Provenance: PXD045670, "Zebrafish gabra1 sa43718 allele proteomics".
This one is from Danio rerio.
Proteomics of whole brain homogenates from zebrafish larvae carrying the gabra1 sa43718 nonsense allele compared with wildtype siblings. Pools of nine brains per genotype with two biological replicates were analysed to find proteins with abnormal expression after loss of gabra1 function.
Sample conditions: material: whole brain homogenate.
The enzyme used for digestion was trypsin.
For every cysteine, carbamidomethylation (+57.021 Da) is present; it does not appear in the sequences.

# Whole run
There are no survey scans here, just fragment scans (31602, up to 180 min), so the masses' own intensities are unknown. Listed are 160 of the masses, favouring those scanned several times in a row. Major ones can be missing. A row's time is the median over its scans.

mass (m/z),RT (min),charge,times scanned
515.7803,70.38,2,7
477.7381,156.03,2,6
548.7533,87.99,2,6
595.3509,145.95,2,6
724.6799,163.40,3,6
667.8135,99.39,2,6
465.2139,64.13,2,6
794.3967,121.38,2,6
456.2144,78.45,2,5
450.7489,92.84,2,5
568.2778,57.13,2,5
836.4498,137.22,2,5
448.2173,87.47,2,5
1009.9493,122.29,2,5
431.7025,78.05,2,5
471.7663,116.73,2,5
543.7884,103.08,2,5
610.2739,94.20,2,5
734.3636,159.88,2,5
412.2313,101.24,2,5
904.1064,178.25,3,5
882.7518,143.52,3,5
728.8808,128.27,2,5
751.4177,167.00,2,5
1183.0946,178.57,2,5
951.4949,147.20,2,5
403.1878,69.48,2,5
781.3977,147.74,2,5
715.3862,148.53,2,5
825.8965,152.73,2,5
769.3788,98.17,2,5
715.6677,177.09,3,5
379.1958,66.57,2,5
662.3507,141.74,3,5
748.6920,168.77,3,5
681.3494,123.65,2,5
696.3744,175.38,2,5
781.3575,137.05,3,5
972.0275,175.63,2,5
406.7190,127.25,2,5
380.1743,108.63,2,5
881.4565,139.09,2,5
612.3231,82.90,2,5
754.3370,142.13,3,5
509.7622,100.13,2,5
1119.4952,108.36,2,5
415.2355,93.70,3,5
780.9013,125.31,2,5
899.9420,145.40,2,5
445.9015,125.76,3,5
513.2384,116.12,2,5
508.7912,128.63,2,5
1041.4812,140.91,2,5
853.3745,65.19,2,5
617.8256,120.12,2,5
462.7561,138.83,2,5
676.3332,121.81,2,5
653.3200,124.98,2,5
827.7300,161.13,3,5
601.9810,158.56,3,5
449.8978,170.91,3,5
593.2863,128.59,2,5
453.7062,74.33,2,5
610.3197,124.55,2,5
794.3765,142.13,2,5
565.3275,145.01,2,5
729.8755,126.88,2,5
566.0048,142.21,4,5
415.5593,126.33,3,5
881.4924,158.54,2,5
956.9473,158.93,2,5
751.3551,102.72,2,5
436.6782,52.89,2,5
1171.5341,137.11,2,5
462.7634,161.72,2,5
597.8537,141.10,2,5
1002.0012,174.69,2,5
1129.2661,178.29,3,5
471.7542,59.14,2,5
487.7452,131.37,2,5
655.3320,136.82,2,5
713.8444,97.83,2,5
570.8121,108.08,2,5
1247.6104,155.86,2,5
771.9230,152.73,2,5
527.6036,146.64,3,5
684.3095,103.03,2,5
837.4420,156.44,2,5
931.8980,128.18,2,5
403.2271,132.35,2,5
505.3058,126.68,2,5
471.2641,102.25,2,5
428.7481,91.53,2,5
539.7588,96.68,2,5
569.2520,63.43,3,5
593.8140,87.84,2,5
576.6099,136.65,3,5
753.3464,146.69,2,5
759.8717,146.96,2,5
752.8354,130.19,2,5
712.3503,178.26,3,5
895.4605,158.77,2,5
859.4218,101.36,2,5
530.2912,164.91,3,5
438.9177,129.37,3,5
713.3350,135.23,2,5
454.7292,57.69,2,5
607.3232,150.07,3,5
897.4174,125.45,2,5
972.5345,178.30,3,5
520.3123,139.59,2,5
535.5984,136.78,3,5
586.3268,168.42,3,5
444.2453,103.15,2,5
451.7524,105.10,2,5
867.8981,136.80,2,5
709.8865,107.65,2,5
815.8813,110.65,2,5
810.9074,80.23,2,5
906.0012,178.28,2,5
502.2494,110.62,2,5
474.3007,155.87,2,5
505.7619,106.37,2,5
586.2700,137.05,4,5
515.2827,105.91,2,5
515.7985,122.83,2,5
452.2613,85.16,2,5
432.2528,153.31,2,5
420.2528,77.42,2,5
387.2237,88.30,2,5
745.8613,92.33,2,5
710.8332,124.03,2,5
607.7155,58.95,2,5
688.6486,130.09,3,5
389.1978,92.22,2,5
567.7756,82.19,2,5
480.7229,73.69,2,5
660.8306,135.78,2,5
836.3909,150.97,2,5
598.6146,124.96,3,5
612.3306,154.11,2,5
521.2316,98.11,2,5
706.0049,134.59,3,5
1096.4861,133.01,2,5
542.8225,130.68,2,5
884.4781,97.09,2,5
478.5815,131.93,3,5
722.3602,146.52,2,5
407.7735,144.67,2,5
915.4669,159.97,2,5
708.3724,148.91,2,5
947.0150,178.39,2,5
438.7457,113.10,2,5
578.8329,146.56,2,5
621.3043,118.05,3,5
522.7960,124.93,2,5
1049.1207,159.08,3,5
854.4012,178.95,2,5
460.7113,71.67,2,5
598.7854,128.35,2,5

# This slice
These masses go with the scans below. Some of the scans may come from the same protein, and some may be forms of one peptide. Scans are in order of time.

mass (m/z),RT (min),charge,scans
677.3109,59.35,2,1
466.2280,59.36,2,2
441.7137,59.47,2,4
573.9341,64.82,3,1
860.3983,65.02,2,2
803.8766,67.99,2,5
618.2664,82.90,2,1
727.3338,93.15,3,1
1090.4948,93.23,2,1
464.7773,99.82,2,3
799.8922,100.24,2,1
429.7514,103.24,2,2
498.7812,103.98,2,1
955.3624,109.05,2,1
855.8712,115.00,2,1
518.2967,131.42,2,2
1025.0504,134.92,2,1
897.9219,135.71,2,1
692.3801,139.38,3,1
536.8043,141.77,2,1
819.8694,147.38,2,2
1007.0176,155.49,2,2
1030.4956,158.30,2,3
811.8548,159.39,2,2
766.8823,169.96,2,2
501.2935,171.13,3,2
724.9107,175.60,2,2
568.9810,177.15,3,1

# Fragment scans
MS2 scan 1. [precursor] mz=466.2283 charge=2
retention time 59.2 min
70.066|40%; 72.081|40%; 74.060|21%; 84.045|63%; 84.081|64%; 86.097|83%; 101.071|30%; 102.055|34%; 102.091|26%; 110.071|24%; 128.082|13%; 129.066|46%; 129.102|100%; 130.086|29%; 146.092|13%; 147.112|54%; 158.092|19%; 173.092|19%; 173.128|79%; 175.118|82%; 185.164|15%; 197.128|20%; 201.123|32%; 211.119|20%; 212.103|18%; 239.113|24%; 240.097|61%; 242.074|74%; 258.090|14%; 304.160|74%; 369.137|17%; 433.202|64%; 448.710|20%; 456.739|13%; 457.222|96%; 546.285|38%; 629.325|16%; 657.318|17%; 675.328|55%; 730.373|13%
Marked peaks: imm. E-H2O = 84.045, imm. L/I = 86.097, a1 = 101.071, imm. E = 102.055, y1-NH3 = 158.092, y1 = 175.118, b2-H2O = 239.113, b2-NH3 = 240.097, y2 = 304.160, b3-NH3 = 369.137, y3 = 433.202, precursor-H2O++ = 457.222, y4 = 546.285, y5-H2O = 657.318, y5 = 675.328
Interpretation: QQEIEER - 0.99

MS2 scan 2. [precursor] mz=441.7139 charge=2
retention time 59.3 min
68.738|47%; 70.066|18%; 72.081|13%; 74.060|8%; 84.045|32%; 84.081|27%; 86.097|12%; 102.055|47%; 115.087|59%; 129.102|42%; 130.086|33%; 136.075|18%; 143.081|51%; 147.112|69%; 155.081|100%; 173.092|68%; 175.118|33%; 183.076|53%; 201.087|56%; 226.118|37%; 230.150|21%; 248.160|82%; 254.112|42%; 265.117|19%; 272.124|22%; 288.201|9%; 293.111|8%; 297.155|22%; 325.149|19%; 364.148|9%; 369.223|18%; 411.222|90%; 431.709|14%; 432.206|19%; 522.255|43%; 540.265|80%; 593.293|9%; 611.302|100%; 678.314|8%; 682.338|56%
Marked peaks: imm. T = 74.060, imm. E-H2O = 84.045, imm. K-NH3 = 84.081, a1 = 102.055, int. AA-CO = 115.087, y1-H2O = 129.102, y1-NH3 = 130.086, imm. Y = 136.075, int. AA = 143.081, y1 = 147.112, a2 = 173.092, b2-H2O = 183.076, b2 = 201.087, y2-H2O = 230.150, y2 = 248.160, b3-H2O = 254.112, int. YT = 265.117, b3 = 272.124, int. EY = 293.111, b4-H2O = 325.149, int. AEY = 364.148, y3 = 411.222, y4-H2O = 522.255, y4 = 540.265, y5-H2O = 593.293, y5 = 611.302, y6 = 682.338
Interpretation: EAAAEYTK - 0.99

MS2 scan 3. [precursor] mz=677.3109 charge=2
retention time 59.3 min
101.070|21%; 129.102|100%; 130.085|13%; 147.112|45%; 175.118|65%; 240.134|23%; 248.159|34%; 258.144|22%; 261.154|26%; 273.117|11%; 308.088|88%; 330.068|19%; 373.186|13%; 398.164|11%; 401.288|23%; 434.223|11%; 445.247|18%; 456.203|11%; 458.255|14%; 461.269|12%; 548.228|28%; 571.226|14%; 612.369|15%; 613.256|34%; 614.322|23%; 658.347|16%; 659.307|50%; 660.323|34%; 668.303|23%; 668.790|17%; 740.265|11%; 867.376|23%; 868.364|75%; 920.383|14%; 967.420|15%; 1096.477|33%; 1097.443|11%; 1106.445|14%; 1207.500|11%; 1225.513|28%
Marked peaks: y1-H2O = 129.102, y1-NH3 = 130.085, y1 = 147.112, y4 = 434.223, y11++ = 613.256, b6 = 659.307, precursor-H2O++ = 668.303, precursor-NH3++ = 668.790, b8 = 920.383, b11 = 1207.500, y11 = 1225.513
Interpretation: KDLGNMCTAESK - 0.55

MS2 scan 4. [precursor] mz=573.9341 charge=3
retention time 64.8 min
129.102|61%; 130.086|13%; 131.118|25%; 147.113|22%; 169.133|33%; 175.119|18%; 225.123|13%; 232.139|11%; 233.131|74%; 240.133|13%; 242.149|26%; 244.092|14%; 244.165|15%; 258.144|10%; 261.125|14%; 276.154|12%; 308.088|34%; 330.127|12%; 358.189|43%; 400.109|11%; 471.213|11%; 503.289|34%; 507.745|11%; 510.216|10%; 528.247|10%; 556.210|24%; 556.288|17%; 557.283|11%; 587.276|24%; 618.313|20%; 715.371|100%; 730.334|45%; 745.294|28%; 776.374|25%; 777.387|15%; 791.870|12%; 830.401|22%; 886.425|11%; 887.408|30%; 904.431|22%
Marked peaks: y1-H2O = 129.102, y1-NH3 = 130.086, y1 = 147.113, a2 = 233.131, int. EK-H2O = 240.133, int. GGE = 244.092, int. EK = 258.144, b2 = 261.125, y6++ = 358.189, y4 = 503.289, y5 = 618.313, y6 = 715.371, y13++ = 730.334, y7 = 830.401
Interpretation: M(ox)LGGEEEKDPDAERK - 0.90

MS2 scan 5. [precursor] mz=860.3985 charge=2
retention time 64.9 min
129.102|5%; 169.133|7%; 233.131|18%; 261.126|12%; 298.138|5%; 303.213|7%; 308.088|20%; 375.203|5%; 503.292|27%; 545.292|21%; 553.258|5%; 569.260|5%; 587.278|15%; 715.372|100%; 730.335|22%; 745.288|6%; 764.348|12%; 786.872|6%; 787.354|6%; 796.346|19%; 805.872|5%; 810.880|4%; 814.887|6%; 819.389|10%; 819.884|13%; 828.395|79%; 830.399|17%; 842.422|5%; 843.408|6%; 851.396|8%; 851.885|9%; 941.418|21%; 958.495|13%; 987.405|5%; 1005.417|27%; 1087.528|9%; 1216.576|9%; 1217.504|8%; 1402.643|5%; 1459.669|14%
Same neutral mass as scan 4, in a different charge state and at about the same time. Shared peaks include that scan's b2, y4, y6, y7 and y13++.
Marked peaks: y1-H2O = 129.102, a2 = 233.131, b2 = 261.126, y2 = 303.213, y4 = 503.292, b6-CH4SO = 569.260, y6 = 715.372, y13++ = 730.335, y14++ = 786.872, precursor-CH4SO++ = 828.395, y7 = 830.399, precursor-H2O++ = 851.396, precursor-NH3++ = 851.885, b9-CH4SO = 941.418, y8 = 958.495, b9-H2O = 987.405, b9 = 1005.417, y9 = 1087.528, y10 = 1216.576, b11 = 1217.504, y12 = 1402.643, y13 = 1459.669
Interpretation: M(ox)LGGEEEKDPDAERK - 0.99

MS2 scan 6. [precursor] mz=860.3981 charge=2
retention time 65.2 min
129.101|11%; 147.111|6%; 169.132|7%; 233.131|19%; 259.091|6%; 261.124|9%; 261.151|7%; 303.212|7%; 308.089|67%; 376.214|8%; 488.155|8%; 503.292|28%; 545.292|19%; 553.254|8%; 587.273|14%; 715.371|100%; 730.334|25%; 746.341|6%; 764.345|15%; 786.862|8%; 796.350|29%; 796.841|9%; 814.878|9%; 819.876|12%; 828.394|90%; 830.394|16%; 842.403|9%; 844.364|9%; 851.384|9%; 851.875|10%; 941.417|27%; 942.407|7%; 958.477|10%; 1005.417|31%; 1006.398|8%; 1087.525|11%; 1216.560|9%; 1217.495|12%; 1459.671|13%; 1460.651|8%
Same precursor as scan 5 and at about the same time. Shared peaks include scan 5's y6, y7, y8, y9, y10, y13, y13++ and y14++.
Marked peaks: y1-H2O = 129.101, y1 = 147.111, a2 = 233.131, int. EE = 259.091, b2 = 261.124, y2 = 303.212, y4 = 503.292, y6 = 715.371, y13++ = 730.334, y14++ = 786.862, precursor-CH4SO++ = 828.394, y7 = 830.394, precursor-H2O++ = 851.384, precursor-NH3++ = 851.875, b9-CH4SO = 941.417, y8 = 958.477, b9 = 1005.417, y9 = 1087.525, y10 = 1216.560, b11 = 1217.495, y13 = 1459.671
Interpretation: M(ox)LGGEEEKDPDAERK - 0.99

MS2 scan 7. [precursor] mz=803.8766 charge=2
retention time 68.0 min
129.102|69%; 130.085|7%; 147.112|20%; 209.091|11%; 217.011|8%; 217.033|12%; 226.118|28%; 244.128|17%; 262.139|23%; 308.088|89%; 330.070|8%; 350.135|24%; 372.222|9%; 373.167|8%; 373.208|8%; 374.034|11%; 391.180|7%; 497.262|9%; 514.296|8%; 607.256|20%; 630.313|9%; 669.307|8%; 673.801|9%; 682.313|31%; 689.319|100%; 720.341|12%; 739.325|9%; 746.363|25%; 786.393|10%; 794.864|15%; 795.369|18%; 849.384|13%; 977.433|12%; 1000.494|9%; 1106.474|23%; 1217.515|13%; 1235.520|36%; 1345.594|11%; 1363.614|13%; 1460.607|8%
Marked peaks: y1-H2O = 129.102, y1-NH3 = 130.085, y1 = 147.112, b2-H2O = 226.118, b2 = 244.128, y2 = 262.139, b3 = 372.222, y3-H2O = 373.167, y3 = 391.180, y5 = 607.256, b5 = 630.313, y11-NH3++ = 673.801, y11++ = 682.313, y6 = 720.341, y12++ = 746.363, precursor-H2O++ = 794.864, precursor-NH3++ = 795.369, y7 = 849.384, y8 = 977.433, b8 = 1000.494, y9 = 1106.474, y10-H2O = 1217.515, y10 = 1235.520, b11 = 1345.594, y11 = 1363.614
Interpretation: DKKEEQELSEEDK - 0.99

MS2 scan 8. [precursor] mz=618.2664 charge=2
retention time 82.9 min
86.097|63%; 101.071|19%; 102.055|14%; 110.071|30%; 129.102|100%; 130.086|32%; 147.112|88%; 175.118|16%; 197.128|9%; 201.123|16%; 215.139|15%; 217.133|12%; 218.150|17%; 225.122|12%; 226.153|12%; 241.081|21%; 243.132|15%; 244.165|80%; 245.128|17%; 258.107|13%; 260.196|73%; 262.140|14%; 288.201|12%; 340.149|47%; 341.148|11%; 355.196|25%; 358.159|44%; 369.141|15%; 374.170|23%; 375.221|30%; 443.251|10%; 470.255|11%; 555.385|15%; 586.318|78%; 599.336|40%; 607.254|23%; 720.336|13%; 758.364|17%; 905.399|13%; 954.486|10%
Relative to scan 7, the neutral mass is about 371.22 Da lighter. Shared peaks include that scan's y1, y2, y5 and y6.
Marked peaks: imm. L/I = 86.097, imm. Q = 101.071, a1 = 102.055, y1-H2O = 129.102, y1-NH3 = 130.086, y1 = 147.112, b2-H2O = 241.081, y2 = 262.140, b3-H2O = 369.141, y5 = 607.254, y6 = 720.336
Interpretation: EEQELSEEDK - 0.90

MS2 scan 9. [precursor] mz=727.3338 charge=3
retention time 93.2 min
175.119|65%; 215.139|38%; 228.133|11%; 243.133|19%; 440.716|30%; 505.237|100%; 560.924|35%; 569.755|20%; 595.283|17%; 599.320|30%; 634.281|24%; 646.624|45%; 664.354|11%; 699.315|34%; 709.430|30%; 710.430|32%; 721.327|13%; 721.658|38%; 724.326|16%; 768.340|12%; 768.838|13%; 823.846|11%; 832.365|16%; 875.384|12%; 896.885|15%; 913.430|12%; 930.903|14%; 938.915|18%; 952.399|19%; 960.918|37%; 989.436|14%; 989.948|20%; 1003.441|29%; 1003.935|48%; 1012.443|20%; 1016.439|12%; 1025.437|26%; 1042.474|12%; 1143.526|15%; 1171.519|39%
Marked peaks: y1 = 175.119, a2 = 215.139, b2 = 243.133, y6++ = 440.716, y7++ = 505.237, y8++ = 569.755, y4 = 595.283, y9++ = 634.281, y14+++ = 646.624, precursor-H2O+++ = 721.327, precursor-NH3+++ = 721.658, y5 = 724.326, y11-NH3++ = 768.340, y11-NH3++ iso1 = 768.838, y12-NH3++ = 832.365, y13-NH3++ = 896.885, b7 = 913.430, b14++ = 938.915, y14-NH3++ = 960.918, b15++ = 1003.441, b15++ iso1 = 1003.935, b8 = 1042.474, a9 = 1143.526, b9 = 1171.519
Interpretation: LEQEQREEEEREYQER - 0.99

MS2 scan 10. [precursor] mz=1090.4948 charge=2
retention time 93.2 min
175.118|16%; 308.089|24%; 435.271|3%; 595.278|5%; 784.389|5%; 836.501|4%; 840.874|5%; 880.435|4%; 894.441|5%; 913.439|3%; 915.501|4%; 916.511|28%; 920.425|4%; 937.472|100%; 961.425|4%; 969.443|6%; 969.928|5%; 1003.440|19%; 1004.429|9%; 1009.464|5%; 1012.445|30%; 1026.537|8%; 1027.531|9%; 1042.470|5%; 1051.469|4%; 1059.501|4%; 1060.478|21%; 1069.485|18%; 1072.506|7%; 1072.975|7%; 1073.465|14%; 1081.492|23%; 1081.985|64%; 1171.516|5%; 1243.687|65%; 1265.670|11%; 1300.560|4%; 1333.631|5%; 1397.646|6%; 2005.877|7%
Same neutral mass as scan 9, at another charge and at about the same time. The peaks in common include scan 9's b7, b8, b9, b15++, y1 and y4.
Marked peaks: y1 = 175.118, y4 = 595.278, b6 = 784.389, y12++ = 840.874, y6 = 880.435, b7 = 913.439, y14++ = 969.443, b15++ = 1003.440, y7 = 1009.464, b8 = 1042.470, precursor-H2O++ = 1081.492, precursor-NH3++ = 1081.985, b9 = 1171.516, b10 = 1300.560, b15 = 2005.877
Interpretation: LEQEQREEEEREYQER - 0.99

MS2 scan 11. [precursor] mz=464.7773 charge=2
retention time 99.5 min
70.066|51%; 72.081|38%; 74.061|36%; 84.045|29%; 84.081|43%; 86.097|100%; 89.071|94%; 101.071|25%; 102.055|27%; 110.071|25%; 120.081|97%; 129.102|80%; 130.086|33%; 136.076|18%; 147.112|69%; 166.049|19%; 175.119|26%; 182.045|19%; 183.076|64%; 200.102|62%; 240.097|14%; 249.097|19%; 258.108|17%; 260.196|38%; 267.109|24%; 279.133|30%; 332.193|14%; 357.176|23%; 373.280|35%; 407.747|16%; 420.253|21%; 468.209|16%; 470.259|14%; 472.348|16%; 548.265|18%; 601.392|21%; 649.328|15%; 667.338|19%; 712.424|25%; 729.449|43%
Marked peaks: imm. V = 72.081, imm. E-H2O = 84.045, imm. K-NH3 = 84.081, imm. L/I = 86.097, imm. Q = 101.071, imm. E = 102.055, y1-H2O = 129.102, y1-NH3 = 130.086, y1 = 147.112, b2-NH3 = 183.076, b2 = 200.102, int. QE-H2O = 240.097, int. QE = 258.108, y2 = 260.196, int. QEV = 357.176, y3 = 373.280, y7-H2O++ = 420.253, int. QEVL = 470.259, y4 = 472.348, y5 = 601.392, y6-NH3 = 712.424, y6 = 729.449
Interpretation: AQQEVLLK - 0.99

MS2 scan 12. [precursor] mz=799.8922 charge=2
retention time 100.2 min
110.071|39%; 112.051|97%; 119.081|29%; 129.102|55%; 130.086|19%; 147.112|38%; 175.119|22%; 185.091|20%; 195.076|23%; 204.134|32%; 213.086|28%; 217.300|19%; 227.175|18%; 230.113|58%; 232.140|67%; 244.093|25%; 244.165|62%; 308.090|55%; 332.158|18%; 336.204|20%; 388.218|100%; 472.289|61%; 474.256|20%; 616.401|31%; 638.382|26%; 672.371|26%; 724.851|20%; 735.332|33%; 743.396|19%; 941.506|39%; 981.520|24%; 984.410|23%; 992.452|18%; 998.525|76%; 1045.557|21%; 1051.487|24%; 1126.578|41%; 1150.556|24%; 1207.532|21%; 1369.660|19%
Marked peaks: y1-H2O = 129.102, y1-NH3 = 130.086, y1 = 147.112, y2 = 204.134, b2-NH3 = 213.086, b2 = 230.113, y4 = 388.218, y7 = 672.371, y8 = 743.396, y10 = 941.506, y11 = 998.525, y13 = 1126.578, y15 = 1369.660
Interpretation: TQNEGAGPTAGNLPSGK - 0.99

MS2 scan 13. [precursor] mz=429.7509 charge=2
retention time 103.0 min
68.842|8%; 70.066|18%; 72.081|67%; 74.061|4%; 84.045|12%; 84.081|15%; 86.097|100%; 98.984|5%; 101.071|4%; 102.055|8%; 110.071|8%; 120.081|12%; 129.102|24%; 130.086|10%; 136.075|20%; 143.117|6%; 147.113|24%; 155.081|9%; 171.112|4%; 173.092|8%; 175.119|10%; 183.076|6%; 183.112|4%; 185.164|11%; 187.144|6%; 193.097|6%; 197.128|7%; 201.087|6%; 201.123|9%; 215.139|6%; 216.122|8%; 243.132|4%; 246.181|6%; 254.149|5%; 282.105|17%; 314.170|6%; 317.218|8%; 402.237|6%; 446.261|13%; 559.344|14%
Marked peaks: imm. V = 72.081, imm. E-H2O = 84.045, imm. K-NH3 = 84.081, imm. L/I = 86.097, a1 = 102.055, y1-H2O = 129.102, y1-NH3 = 130.086, int. AV-CO = 143.117, y1 = 147.113, int. AV = 171.112, a2 = 173.092, b2-H2O = 183.076, b2 = 201.087, int. IE-CO = 215.139, int. IE = 243.132, y2 = 246.181, int. IEA = 314.170, y3 = 317.218, y4 = 446.261, y5 = 559.344
Interpretation: EAVIEAVK - 0.99

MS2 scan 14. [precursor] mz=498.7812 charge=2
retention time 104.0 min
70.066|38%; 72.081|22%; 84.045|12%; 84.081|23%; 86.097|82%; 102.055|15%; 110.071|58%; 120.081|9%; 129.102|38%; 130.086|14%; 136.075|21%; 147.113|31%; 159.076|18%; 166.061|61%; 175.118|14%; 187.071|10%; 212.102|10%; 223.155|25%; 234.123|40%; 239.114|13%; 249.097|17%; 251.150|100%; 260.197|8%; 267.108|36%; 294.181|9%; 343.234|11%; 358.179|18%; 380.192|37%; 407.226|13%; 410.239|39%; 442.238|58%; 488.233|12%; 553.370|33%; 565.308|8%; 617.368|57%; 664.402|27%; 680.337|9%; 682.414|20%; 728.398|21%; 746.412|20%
Marked peaks: imm. P = 70.066, imm. E-H2O = 84.045, imm. K-NH3 = 84.081, imm. L/I = 86.097, imm. E = 102.055, imm. H = 110.071, y1-H2O = 129.102, y1-NH3 = 130.086, y1 = 147.113, a2 = 223.155, int. HE-CO = 239.114, int. HE-H2O = 249.097, b2 = 251.150, y2 = 260.197, int. HE = 267.108, y3-CH4SO = 343.234, int. PIM(ox) = 358.179, b3 = 380.192, y7-CH4SO++ = 410.239, y7++ = 442.238, y5-CH4SO = 553.370, y5 = 617.368, y6-CH4SO = 682.414, y6-H2O = 728.398, y6 = 746.412
Interpretation: IHEPIM(ox)LK - 0.99

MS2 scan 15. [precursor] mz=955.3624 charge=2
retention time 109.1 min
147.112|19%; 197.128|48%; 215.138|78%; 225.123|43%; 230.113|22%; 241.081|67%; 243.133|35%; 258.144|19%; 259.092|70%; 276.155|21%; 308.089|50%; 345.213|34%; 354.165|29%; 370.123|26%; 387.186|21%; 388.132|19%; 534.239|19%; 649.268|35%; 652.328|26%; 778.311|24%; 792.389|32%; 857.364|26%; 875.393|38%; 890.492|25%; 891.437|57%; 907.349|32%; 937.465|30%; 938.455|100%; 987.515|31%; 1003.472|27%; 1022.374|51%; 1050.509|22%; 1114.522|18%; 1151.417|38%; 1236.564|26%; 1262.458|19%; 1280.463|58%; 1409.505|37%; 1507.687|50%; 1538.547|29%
Marked peaks: y1 = 147.112, a2 = 215.138, b2-H2O = 225.123, int. EE-H2O = 241.081, b2 = 243.133, y2-H2O = 258.144, int. EE = 259.092, y2 = 276.155, b3-H2O = 354.165, int. EEE-H2O = 370.123, y3-H2O = 387.186, int. EEE = 388.132, y4 = 534.239, y5 = 649.268, y6 = 778.311, y7 = 907.349, y8 = 1022.374, y9 = 1151.417, y10-H2O = 1262.458, y10 = 1280.463, y11 = 1409.505, y12 = 1538.547
Interpretation: ELEEEEEDEEDEEEK - 0.99

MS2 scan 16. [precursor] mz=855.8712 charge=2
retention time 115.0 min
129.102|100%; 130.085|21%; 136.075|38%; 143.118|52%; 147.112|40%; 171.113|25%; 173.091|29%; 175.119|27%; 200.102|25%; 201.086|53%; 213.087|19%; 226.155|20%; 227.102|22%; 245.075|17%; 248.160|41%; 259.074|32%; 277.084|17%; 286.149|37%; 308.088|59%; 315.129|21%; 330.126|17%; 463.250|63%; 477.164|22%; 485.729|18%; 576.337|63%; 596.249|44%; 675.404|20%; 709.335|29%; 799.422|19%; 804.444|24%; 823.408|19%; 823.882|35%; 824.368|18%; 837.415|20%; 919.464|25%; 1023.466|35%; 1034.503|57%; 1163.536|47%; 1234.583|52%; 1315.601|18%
Marked peaks: y1-H2O = 129.102, y1-NH3 = 130.085, y1 = 147.112, a2 = 173.091, b2 = 201.086, int. ED = 245.075, y2 = 248.160, int. EM(ox)-H2O = 259.074, int. EM(ox) = 277.084, b3 = 330.126, y4 = 463.250, b4 = 477.164, y5 = 576.337, y6 = 675.404, y7 = 804.444, y8 = 919.464, y9 = 1034.503, y10 = 1163.536, y11 = 1234.583
Interpretation: AEEM(ox)AEDDEVLSQTK - 0.99

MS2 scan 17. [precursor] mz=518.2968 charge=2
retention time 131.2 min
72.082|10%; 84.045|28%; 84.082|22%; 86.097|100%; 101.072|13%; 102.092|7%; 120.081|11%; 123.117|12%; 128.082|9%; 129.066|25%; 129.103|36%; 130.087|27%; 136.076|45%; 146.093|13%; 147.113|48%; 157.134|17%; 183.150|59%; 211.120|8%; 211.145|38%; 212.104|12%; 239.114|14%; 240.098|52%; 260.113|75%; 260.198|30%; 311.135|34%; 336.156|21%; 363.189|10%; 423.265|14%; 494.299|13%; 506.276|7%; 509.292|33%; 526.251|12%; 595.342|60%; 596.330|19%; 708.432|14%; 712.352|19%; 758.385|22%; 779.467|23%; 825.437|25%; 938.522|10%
Marked peaks: imm. Q-NH3 = 84.045, imm. K-NH3 = 84.082, imm. L/I = 86.097, a1 = 101.072, y1-H2O = 129.103, y1-NH3 = 130.087, imm. Y = 136.076, y1 = 147.113, b2-H2O = 239.114, b2-NH3 = 240.098, y2 = 260.198, b3-NH3 = 311.135, int. TAY = 336.156, y3 = 423.265, y4 = 494.299, precursor-H2O++ = 509.292, y5 = 595.342, y6 = 708.432, b7-H2O = 758.385, y7 = 779.467
Interpretation: QQAITAYLK - 0.99

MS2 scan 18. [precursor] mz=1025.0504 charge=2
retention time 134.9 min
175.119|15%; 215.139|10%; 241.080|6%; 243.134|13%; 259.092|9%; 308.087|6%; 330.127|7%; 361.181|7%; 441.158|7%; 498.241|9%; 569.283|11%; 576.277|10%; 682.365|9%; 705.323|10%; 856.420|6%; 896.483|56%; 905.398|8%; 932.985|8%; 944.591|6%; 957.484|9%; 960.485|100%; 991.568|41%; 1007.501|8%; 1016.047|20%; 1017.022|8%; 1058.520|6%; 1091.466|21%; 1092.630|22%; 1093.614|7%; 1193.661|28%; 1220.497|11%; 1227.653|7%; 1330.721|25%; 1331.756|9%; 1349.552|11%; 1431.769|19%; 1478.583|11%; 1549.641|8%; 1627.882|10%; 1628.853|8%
Marked peaks: y1 = 175.119, y3 = 361.181, y4 = 498.241, y5 = 569.283, y6 = 682.365, b8 = 856.420, y17++ = 932.985, b9 = 957.484, y9 = 991.568, precursor-H2O++ = 1016.047, b10 = 1058.520, y10 = 1092.630, y11 = 1193.661, y12 = 1330.721, y13 = 1431.769
Interpretation: AITGFQTHTTPVLLAHGER - 0.99
Likely also present: IEEEAEEEGEAEEGGWEK [z=2] - b2 = 243.134, y5 = 576.277, y6 = 705.323, y8 = 905.398, y10 = 1091.466, y12 = 1349.552, y13 = 1478.583

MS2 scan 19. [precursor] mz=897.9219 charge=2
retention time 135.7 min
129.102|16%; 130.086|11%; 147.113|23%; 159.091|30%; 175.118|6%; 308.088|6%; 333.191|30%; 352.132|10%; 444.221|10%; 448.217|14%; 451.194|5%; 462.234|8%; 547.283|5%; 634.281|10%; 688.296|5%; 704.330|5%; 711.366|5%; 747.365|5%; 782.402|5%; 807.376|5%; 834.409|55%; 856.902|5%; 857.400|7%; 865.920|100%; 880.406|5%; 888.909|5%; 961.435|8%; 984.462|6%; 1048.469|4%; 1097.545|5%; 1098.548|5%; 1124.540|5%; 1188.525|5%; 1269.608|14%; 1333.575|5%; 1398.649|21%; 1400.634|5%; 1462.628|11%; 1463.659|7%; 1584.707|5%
Marked peaks: y1-H2O = 129.102, y1-NH3 = 130.086, y1 = 147.113, imm. W = 159.091, y2 = 333.191, y3-H2O = 444.221, y3 = 462.234, y5 = 634.281, b6 = 704.330, y6 = 747.365, precursor-CH4SO++ = 865.920, precursor-H2O++ = 888.909, b9 = 961.435, b10 = 1048.469, b13-CH4SO = 1269.608, b14-CH4SO = 1398.649
Interpretation: RM(ox)ATEVAADSLGDEWK - 0.90

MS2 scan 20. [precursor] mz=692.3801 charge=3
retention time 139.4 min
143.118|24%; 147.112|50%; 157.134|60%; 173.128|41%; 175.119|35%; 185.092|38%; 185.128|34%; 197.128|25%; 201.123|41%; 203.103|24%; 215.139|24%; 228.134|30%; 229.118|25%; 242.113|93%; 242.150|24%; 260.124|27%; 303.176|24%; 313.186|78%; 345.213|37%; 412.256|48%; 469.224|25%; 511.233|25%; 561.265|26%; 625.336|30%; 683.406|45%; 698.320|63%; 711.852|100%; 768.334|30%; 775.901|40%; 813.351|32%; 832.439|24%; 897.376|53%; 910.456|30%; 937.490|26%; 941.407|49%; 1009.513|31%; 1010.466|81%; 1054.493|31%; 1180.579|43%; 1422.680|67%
Marked peaks: a2 = 157.134, int. SI-CO = 173.128, y1 = 175.119, b2 = 185.128, int. SI = 201.123, int. QV = 228.134, int. IQ = 242.150, y2 = 303.176, b3 = 313.186, b4 = 412.256, y4 = 561.265, y5 = 698.320, y12++ = 711.852, y13++ = 775.901, y6 = 813.351, y14++ = 832.439, y16-NH3++ = 937.490, y7 = 941.407, y8 = 1054.493, y12 = 1422.680
Interpretation: AIQVIKPASILQDHEEQR - 0.99

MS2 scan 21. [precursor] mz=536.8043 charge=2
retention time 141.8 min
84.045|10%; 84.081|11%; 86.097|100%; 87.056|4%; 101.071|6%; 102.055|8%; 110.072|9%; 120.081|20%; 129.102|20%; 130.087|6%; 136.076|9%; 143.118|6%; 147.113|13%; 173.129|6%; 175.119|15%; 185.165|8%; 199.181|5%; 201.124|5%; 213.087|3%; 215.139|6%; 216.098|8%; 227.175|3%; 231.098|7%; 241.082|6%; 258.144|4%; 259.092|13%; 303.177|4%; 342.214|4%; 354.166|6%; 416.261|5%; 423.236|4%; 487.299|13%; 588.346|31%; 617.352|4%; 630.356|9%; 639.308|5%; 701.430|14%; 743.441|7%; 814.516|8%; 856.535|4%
Marked peaks: imm. E-H2O = 84.045, imm. L/I = 86.097, imm. Q = 101.071, a1 = 102.055, y1 = 175.119, int. LL-CO = 199.181, int. LT = 215.139, int. LL = 227.175, a2 = 231.098, b2-H2O = 241.082, b2 = 259.092, y2 = 303.177, y6-H2O++ = 342.214, b3-H2O = 354.166, y3 = 416.261, y4 = 487.299, y5 = 588.346, y6 = 701.430, y7 = 814.516
Interpretation: EELLTAIQR - 0.99

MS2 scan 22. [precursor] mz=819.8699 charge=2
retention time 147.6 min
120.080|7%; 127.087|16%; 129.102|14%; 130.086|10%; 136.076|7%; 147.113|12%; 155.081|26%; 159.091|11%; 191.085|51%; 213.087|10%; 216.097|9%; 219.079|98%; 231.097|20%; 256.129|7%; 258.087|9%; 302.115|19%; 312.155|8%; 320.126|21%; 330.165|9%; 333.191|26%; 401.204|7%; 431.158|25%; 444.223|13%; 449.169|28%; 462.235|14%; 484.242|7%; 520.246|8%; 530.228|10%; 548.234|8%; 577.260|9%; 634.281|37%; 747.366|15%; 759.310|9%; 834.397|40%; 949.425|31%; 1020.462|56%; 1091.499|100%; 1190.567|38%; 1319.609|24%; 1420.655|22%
Compared with scan 19, this peptide measures about 156.10 Da lighter. Shared peaks include that scan's y1, y2, y3, y5 and y6. Shifted by that mass: scan 19's b6 to 548.234 (b5 here).
Marked peaks: y1-H2O = 129.102, y1-NH3 = 130.086, y1 = 147.113, b2-CH4SO = 155.081, imm. W = 159.091, a2 = 191.085, int. TE-H2O = 213.087, b2 = 219.079, int. TE = 231.097, b3-CH4SO = 256.129, b3-H2O = 302.115, int. TEV-H2O = 312.155, b3 = 320.126, int. TEV = 330.165, y2 = 333.191, int. ATEV = 401.204, b4-H2O = 431.158, y3-H2O = 444.223, b4 = 449.169, y3 = 462.235, b5-CH4SO = 484.242, a5 = 520.246, b5-H2O = 530.228, b5 = 548.234, y4 = 577.260, y5 = 634.281, y6 = 747.366, y7 = 834.397, y8 = 949.425, y9 = 1020.462, y10 = 1091.499, y11 = 1190.567, y12 = 1319.609, y13 = 1420.655
Interpretation: M(ox)ATEVAADSLGDEWK - 0.99

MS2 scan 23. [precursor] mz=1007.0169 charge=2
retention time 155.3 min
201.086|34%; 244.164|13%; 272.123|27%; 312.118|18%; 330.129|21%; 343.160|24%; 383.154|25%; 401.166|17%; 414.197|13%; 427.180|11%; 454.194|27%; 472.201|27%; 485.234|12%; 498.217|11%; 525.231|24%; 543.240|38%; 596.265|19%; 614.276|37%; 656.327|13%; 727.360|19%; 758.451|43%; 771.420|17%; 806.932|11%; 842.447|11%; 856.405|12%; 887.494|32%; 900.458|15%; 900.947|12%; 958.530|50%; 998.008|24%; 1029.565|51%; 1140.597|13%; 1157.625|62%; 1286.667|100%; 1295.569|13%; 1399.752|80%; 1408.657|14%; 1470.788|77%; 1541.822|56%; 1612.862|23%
Marked peaks: b2 = 201.086, y2 = 244.164, int. AEA = 272.123, b3-H2O = 312.118, b3 = 330.129, int. AEAA = 343.160, b4-H2O = 383.154, b4 = 401.166, b5-H2O = 454.194, b5 = 472.201, b6-H2O = 525.231, b6 = 543.240, b7-H2O = 596.265, b7 = 614.276, b8 = 727.360, y7 = 758.451, y15++ = 771.420, y16++ = 806.932, y17++ = 842.447, b9 = 856.405, y8 = 887.494, y9 = 958.530, precursor-H2O++ = 998.008, y10 = 1029.565, y11-NH3 = 1140.597, y11 = 1157.625, y12 = 1286.667, b14-NH3 = 1295.569, y13 = 1399.752, y14 = 1470.788, y15 = 1541.822, y16 = 1612.862
Interpretation: EAEAAAALEQAAEGSLTRPK - 0.99

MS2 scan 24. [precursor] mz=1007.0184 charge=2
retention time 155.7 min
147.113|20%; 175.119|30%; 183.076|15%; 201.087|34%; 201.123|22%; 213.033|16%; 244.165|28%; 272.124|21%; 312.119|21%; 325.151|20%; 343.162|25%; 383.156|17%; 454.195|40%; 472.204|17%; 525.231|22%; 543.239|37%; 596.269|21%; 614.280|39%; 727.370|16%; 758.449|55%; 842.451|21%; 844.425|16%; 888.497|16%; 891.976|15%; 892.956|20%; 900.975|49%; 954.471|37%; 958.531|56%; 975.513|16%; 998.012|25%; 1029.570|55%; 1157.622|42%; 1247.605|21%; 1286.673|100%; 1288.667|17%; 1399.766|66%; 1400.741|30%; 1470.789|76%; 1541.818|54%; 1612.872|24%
The same precursor as scan 23 and at about the same time. Shared peaks include that scan's y10, y11, y12, y13, y14, y15, y16 and y17++.
Marked peaks: y1 = 147.113, b2-H2O = 183.076, b2 = 201.087, int. SL = 201.123, y2 = 244.165, int. AEA = 272.124, b3-H2O = 312.119, int. AEAA = 343.162, b4-H2O = 383.156, b5-H2O = 454.195, b5 = 472.204, b6-H2O = 525.231, b6 = 543.239, b7-H2O = 596.269, b7 = 614.280, b8 = 727.370, y7 = 758.449, y17++ = 842.451, y9 = 958.531, precursor-H2O++ = 998.012, y10 = 1029.570, y11 = 1157.622, y12 = 1286.673, y13 = 1399.766, y14 = 1470.789, y15 = 1541.818, y16 = 1612.872
Interpretation: EAEAAAALEQAAEGSLTRPK - 0.99

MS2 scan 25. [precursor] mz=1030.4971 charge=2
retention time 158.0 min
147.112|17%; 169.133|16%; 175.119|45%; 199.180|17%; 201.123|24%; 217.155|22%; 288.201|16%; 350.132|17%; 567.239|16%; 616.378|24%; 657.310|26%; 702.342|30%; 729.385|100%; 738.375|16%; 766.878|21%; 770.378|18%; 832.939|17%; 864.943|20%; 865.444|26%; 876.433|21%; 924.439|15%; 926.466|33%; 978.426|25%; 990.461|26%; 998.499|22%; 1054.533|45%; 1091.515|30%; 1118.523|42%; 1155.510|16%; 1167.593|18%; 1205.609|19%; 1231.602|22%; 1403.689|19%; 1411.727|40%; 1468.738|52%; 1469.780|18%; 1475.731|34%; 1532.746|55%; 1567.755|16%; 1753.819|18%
Marked peaks: y1 = 175.119, y2 = 288.201, b6-H2O = 567.239, y6 = 729.385, y12++ = 738.375, y13++ = 766.878, y15-CH4SO++ = 832.939, y15++ = 864.943, y15++ iso1 = 865.444, y7 = 876.433, b9-H2O = 924.439, y8-CH4SO = 926.466, y8 = 990.461, y9 = 1118.523, y10 = 1231.602, y12-CH4SO = 1411.727, y12 = 1475.731, y13 = 1532.746
Interpretation: EDSPVGPFLQNM(ox)PSEQIR - 0.99

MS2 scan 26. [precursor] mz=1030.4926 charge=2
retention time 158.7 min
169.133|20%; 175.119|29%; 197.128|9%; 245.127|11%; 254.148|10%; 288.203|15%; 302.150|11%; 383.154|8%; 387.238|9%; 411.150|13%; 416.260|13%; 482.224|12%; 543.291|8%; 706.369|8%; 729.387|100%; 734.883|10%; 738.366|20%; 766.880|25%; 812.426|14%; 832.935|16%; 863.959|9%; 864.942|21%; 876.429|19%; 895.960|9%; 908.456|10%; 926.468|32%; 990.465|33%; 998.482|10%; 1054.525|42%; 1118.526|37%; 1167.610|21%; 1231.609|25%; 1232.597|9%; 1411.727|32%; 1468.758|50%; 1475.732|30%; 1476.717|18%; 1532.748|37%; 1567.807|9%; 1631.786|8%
Same precursor as scan 25. Recurring here: that scan's y8, y9, y10, y12, y12++, y13, y13++ and y15++.
Marked peaks: int. PV-CO = 169.133, y1 = 175.119, int. PV = 197.128, int. PF = 245.127, int. PVG = 254.148, y2 = 288.203, int. GPF = 302.150, b4-H2O = 411.150, y3 = 416.260, y12-CH4SO++ = 706.369, y6 = 729.387, y13-CH4SO++ = 734.883, y12++ = 738.366, y13++ = 766.880, y7-CH4SO = 812.426, y15-CH4SO++ = 832.935, y15++ = 864.942, y7 = 876.429, y16++ = 908.456, y8-CH4SO = 926.468, y8 = 990.465, y9-CH4SO = 1054.525, y9 = 1118.526, y10-CH4SO = 1167.610, y10 = 1231.609, y12-CH4SO = 1411.727, y13-CH4SO = 1468.758, y12 = 1475.732, y13 = 1532.748
Interpretation: EDSPVGPFLQNM(ox)PSEQIR - 0.99

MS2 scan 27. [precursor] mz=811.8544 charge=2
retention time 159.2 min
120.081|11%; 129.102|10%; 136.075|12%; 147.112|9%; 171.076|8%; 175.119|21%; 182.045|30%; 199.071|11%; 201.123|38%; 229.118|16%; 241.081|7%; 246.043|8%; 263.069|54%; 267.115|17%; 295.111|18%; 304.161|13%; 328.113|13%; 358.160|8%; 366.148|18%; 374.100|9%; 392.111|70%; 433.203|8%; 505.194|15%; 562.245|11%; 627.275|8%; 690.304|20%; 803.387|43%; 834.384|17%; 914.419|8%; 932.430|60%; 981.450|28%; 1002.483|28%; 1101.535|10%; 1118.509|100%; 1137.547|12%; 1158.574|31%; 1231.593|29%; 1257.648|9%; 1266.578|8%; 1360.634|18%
Marked peaks: y1 = 175.119, b2-CH4SO = 199.071, b2 = 263.069, y2 = 304.161, b3-CH4SO = 328.113, b3-H2O = 374.100, b3 = 392.111, y3 = 433.203, b4 = 505.194, y4 = 562.245, b5-CH4SO = 627.275, y5 = 690.304, y6 = 803.387, y7-H2O = 914.419, y7 = 932.430, y8 = 1118.509, y9 = 1231.593, y10 = 1360.634
Interpretation: DM(ox)ELWELQEEER - 0.99
Likely also present: DIEEGVFSEDNLEK [z=2] - y1 = 147.112, b2 = 229.118, b3 = 358.160, y7 = 834.384, y8 = 981.450, y10 = 1137.547, y11 = 1266.578

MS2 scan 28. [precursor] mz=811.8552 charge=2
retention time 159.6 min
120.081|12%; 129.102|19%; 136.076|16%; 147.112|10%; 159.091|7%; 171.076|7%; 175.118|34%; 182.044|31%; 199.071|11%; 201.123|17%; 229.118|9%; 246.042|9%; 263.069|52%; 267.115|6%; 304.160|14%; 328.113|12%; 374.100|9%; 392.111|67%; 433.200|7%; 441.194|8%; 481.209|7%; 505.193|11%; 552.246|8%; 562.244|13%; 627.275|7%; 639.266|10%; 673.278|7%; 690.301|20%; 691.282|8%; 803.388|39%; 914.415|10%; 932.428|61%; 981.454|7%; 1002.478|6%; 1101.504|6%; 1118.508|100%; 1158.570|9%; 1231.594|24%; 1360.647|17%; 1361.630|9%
Same precursor as scan 27 and at about the same time. Shared peaks include that scan's y3, y4, y5, y6, y7, y8, y9 and y10.
Marked peaks: imm. W = 159.091, y1 = 175.118, b2-CH4SO = 199.071, b2 = 263.069, y2 = 304.160, b3-CH4SO = 328.113, b3-H2O = 374.100, b3 = 392.111, y3 = 433.200, b4-CH4SO = 441.194, b4 = 505.193, y4 = 562.244, b5-CH4SO = 627.275, y5 = 690.301, b5 = 691.282, y6 = 803.388, y7-H2O = 914.415, y7 = 932.428, y8 = 1118.508, y9 = 1231.594, y10 = 1360.647
Interpretation: DM(ox)ELWELQEEER - 0.99

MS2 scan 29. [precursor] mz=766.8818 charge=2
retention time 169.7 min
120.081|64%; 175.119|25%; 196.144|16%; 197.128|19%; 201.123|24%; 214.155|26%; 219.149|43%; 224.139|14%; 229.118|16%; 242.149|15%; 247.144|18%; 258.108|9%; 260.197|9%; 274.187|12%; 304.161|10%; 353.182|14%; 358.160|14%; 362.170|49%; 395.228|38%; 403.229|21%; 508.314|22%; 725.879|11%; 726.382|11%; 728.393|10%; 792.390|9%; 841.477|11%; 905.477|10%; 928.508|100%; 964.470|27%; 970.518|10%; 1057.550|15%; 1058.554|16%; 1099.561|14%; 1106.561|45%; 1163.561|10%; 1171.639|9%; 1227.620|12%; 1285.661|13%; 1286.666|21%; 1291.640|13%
Marked peaks: y1 = 175.119, a2 = 214.155, b2-H2O = 224.139, b2 = 242.149, y2 = 304.161, b3-NH3 = 353.182, y3 = 403.229, y6-CH4SO = 728.393, y6 = 792.390, y7-CH4SO = 841.477, y7 = 905.477, y8-CH4SO = 970.518, y9-CH4SO = 1099.561, y9 = 1163.561, y10-CH4SO = 1227.620
Interpretation: QLQEELEM(ox)LVER - 0.99

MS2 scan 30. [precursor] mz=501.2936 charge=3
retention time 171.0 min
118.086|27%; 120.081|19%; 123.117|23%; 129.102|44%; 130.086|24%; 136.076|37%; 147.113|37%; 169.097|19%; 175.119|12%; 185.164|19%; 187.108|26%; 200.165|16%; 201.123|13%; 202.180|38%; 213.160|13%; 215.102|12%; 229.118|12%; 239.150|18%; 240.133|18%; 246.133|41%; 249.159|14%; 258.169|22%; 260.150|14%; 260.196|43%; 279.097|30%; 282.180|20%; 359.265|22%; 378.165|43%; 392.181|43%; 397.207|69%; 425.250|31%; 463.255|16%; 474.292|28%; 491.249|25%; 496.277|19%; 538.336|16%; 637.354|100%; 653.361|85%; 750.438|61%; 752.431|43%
Marked peaks: b2-H2O++ = 120.081, y1-H2O = 129.102, y1-NH3 = 130.086, imm. Y = 136.076, y1 = 147.113, b3-NH3++ = 169.097, int. VL-CO = 185.164, int. DV-CO = 187.108, int. LD-CO = 201.123, int. VL = 213.160, int. DV = 215.102, int. LD = 229.118, b2-H2O = 239.150, b2-NH3 = 240.133, y2 = 260.196, int. YD = 279.097, int. PAL = 282.180, y3 = 359.265, int. YDV = 378.165, int. LYD = 392.181, int. PALD = 397.207, b4 = 425.250, y4 = 474.292, int. DVLY = 491.249, int. PALDV = 496.277, b5 = 538.336, y5 = 637.354, b6 = 653.361, y6 = 750.438, b7 = 752.431
Interpretation: KQPALDVLYDVIK - 0.99

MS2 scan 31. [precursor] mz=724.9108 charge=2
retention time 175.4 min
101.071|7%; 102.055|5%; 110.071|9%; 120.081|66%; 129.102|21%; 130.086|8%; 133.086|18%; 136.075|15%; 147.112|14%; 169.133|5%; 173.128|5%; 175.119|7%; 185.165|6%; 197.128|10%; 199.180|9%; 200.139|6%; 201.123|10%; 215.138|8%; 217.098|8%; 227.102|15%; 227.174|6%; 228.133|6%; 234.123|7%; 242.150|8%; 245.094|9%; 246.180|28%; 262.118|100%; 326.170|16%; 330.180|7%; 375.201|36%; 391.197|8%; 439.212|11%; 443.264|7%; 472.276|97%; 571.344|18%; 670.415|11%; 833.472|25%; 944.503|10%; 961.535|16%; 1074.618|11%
Marked peaks: imm. Q = 101.071, imm. E = 102.055, imm. F = 120.081, y1-H2O = 129.102, y1-NH3 = 130.086, imm. Y = 136.075, y1 = 147.112, int. VP-CO = 169.133, int. VP = 197.128, int. LL-CO = 199.180, int. NL-CO = 200.139, int. PE = 227.102, int. LL = 227.174, int. NL = 228.133, a2 = 234.123, int. LQ = 242.150, b2-NH3 = 245.094, y2 = 246.180, b2 = 262.118, int. VPE = 326.170, b3 = 375.201, int. QYV = 391.197, y4 = 472.276, y5 = 571.344, y6 = 670.415, y7 = 833.472, y8-NH3 = 944.503, y8 = 961.535
Interpretation: FNLLQYVVPEVK - 0.99

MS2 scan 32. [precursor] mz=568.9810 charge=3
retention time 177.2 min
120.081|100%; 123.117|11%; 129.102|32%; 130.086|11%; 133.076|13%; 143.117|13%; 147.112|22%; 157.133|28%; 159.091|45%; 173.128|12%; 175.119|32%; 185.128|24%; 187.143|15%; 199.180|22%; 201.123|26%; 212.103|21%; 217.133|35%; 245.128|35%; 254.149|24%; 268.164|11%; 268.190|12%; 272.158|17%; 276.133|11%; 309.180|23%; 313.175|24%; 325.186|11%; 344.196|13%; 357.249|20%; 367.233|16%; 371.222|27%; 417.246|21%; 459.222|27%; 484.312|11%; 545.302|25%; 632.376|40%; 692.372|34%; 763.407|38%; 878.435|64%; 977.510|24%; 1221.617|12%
Marked peaks: imm. F = 120.081, a2 = 157.133, int. SL-CO = 173.128, y1 = 175.119, b2 = 185.128, int. SL = 201.123, int. PF-CO = 217.133, int. PF = 245.128, b3-H2O = 254.149, b3 = 272.158, int. FQ = 276.133, int. VPF = 344.196, b4-H2O = 367.233, y3 = 417.246, int. PFVD = 459.222, b5 = 484.312, y4 = 545.302, y5 = 692.372, y6 = 763.407, y7 = 878.435, y8 = 977.510, y10 = 1221.617
Interpretation: LASLVPFVDAFQLER - 0.99

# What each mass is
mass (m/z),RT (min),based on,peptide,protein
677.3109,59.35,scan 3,KDLGNMCTAESK (uncertain),"tacc2, if the peptide is right"
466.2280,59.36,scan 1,QQEIEER,eif3a (or a close relative)
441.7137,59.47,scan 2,EAAAEYTK,rps6
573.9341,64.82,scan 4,M(ox)LGGEEEKDPDAERK,cplx1
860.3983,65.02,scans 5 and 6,M(ox)LGGEEEKDPDAERK,cplx1
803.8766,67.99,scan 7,DKKEEQELSEEDK,psmd2
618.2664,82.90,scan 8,EEQELSEEDK,psmd2
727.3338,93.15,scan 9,LEQEQREEEEREYQER,eif3a
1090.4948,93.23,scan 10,LEQEQREEEEREYQER,eif3a
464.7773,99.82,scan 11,AQQEVLLK,psmd2
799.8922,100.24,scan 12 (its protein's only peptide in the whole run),TQNEGAGPTAGNLPSGK,znf609a (rests on one peptide)
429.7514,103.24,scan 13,EAVIEAVK,col14a1b
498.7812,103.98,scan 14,IHEPIM(ox)LK,eif3a
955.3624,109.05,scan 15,ELEEEEEDEEDEEEK,trdn
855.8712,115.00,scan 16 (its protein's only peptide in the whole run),AEEM(ox)AEDDEVLSQTK,map1b (rests on one peptide)
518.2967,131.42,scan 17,QQAITAYLK,eif3a
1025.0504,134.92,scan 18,AITGFQTHTTPVLLAHGER,psmd2
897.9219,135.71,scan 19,RM(ox)ATEVAADSLGDEWK,rps6
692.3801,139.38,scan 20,AIQVIKPASILQDHEEQR,eif3a
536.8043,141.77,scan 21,EELLTAIQR,col14a1b
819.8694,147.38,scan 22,M(ox)ATEVAADSLGDEWK,rps6
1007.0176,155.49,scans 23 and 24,EAEAAAALEQAAEGSLTRPK,cplx1
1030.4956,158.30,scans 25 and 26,EDSPVGPFLQNM(ox)PSEQIR,eif3a
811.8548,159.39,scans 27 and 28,DM(ox)ELWELQEEER,eif3a
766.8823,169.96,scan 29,QLQEELEM(ox)LVER,psmd2
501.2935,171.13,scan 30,KQPALDVLYDVIK,eif3a
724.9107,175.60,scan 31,FNLLQYVVPEVK,eif3a
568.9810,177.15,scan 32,LASLVPFVDAFQLER,eif3a

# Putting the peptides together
- Scans 1, 9, 10, 14, 17, 20, 25, 26, 27, 28, 30, 31 and 32: 10 peptides of Eukaryotic translation initiation factor 3 subunit A (eif3a, Q6PCR7). These scans cover residues 24-36, 46-53, 377-388, 455-469, 503-520, 533-559, 721-732, 832-847 and 862-868 of its 1267 residues. 1 of the peptides could also come from a close relative.
- Scans 2, 19 and 22: 3 peptides of 40S ribosomal protein S6 (rps6, Q6DHL6). These scans cover residues 31-46 and 204-211 of its 249 residues.
- Scans 4, 5, 6, 23 and 24: 2 peptides of Complexin-1 (cplx1, A0A8M2BKM7). These scans cover residues 19-33 and 79-98 of its 134 residues.
- Scans 7, 8, 11, 18 and 29: 5 peptides of 26S proteasome non-ATPase regulatory subunit 2 (psmd2, Q6PHK7). These scans cover residues 28-52, 169-176 and 850-868 of its 897 residues.
- Scans 13 and 21: 2 peptides of Collagen alpha-1(XIV) chain isoform X4 (col14a1b, A0AC58HZE6). These scans cover residues 206-213 and 1084-1092 of its 1827 residues.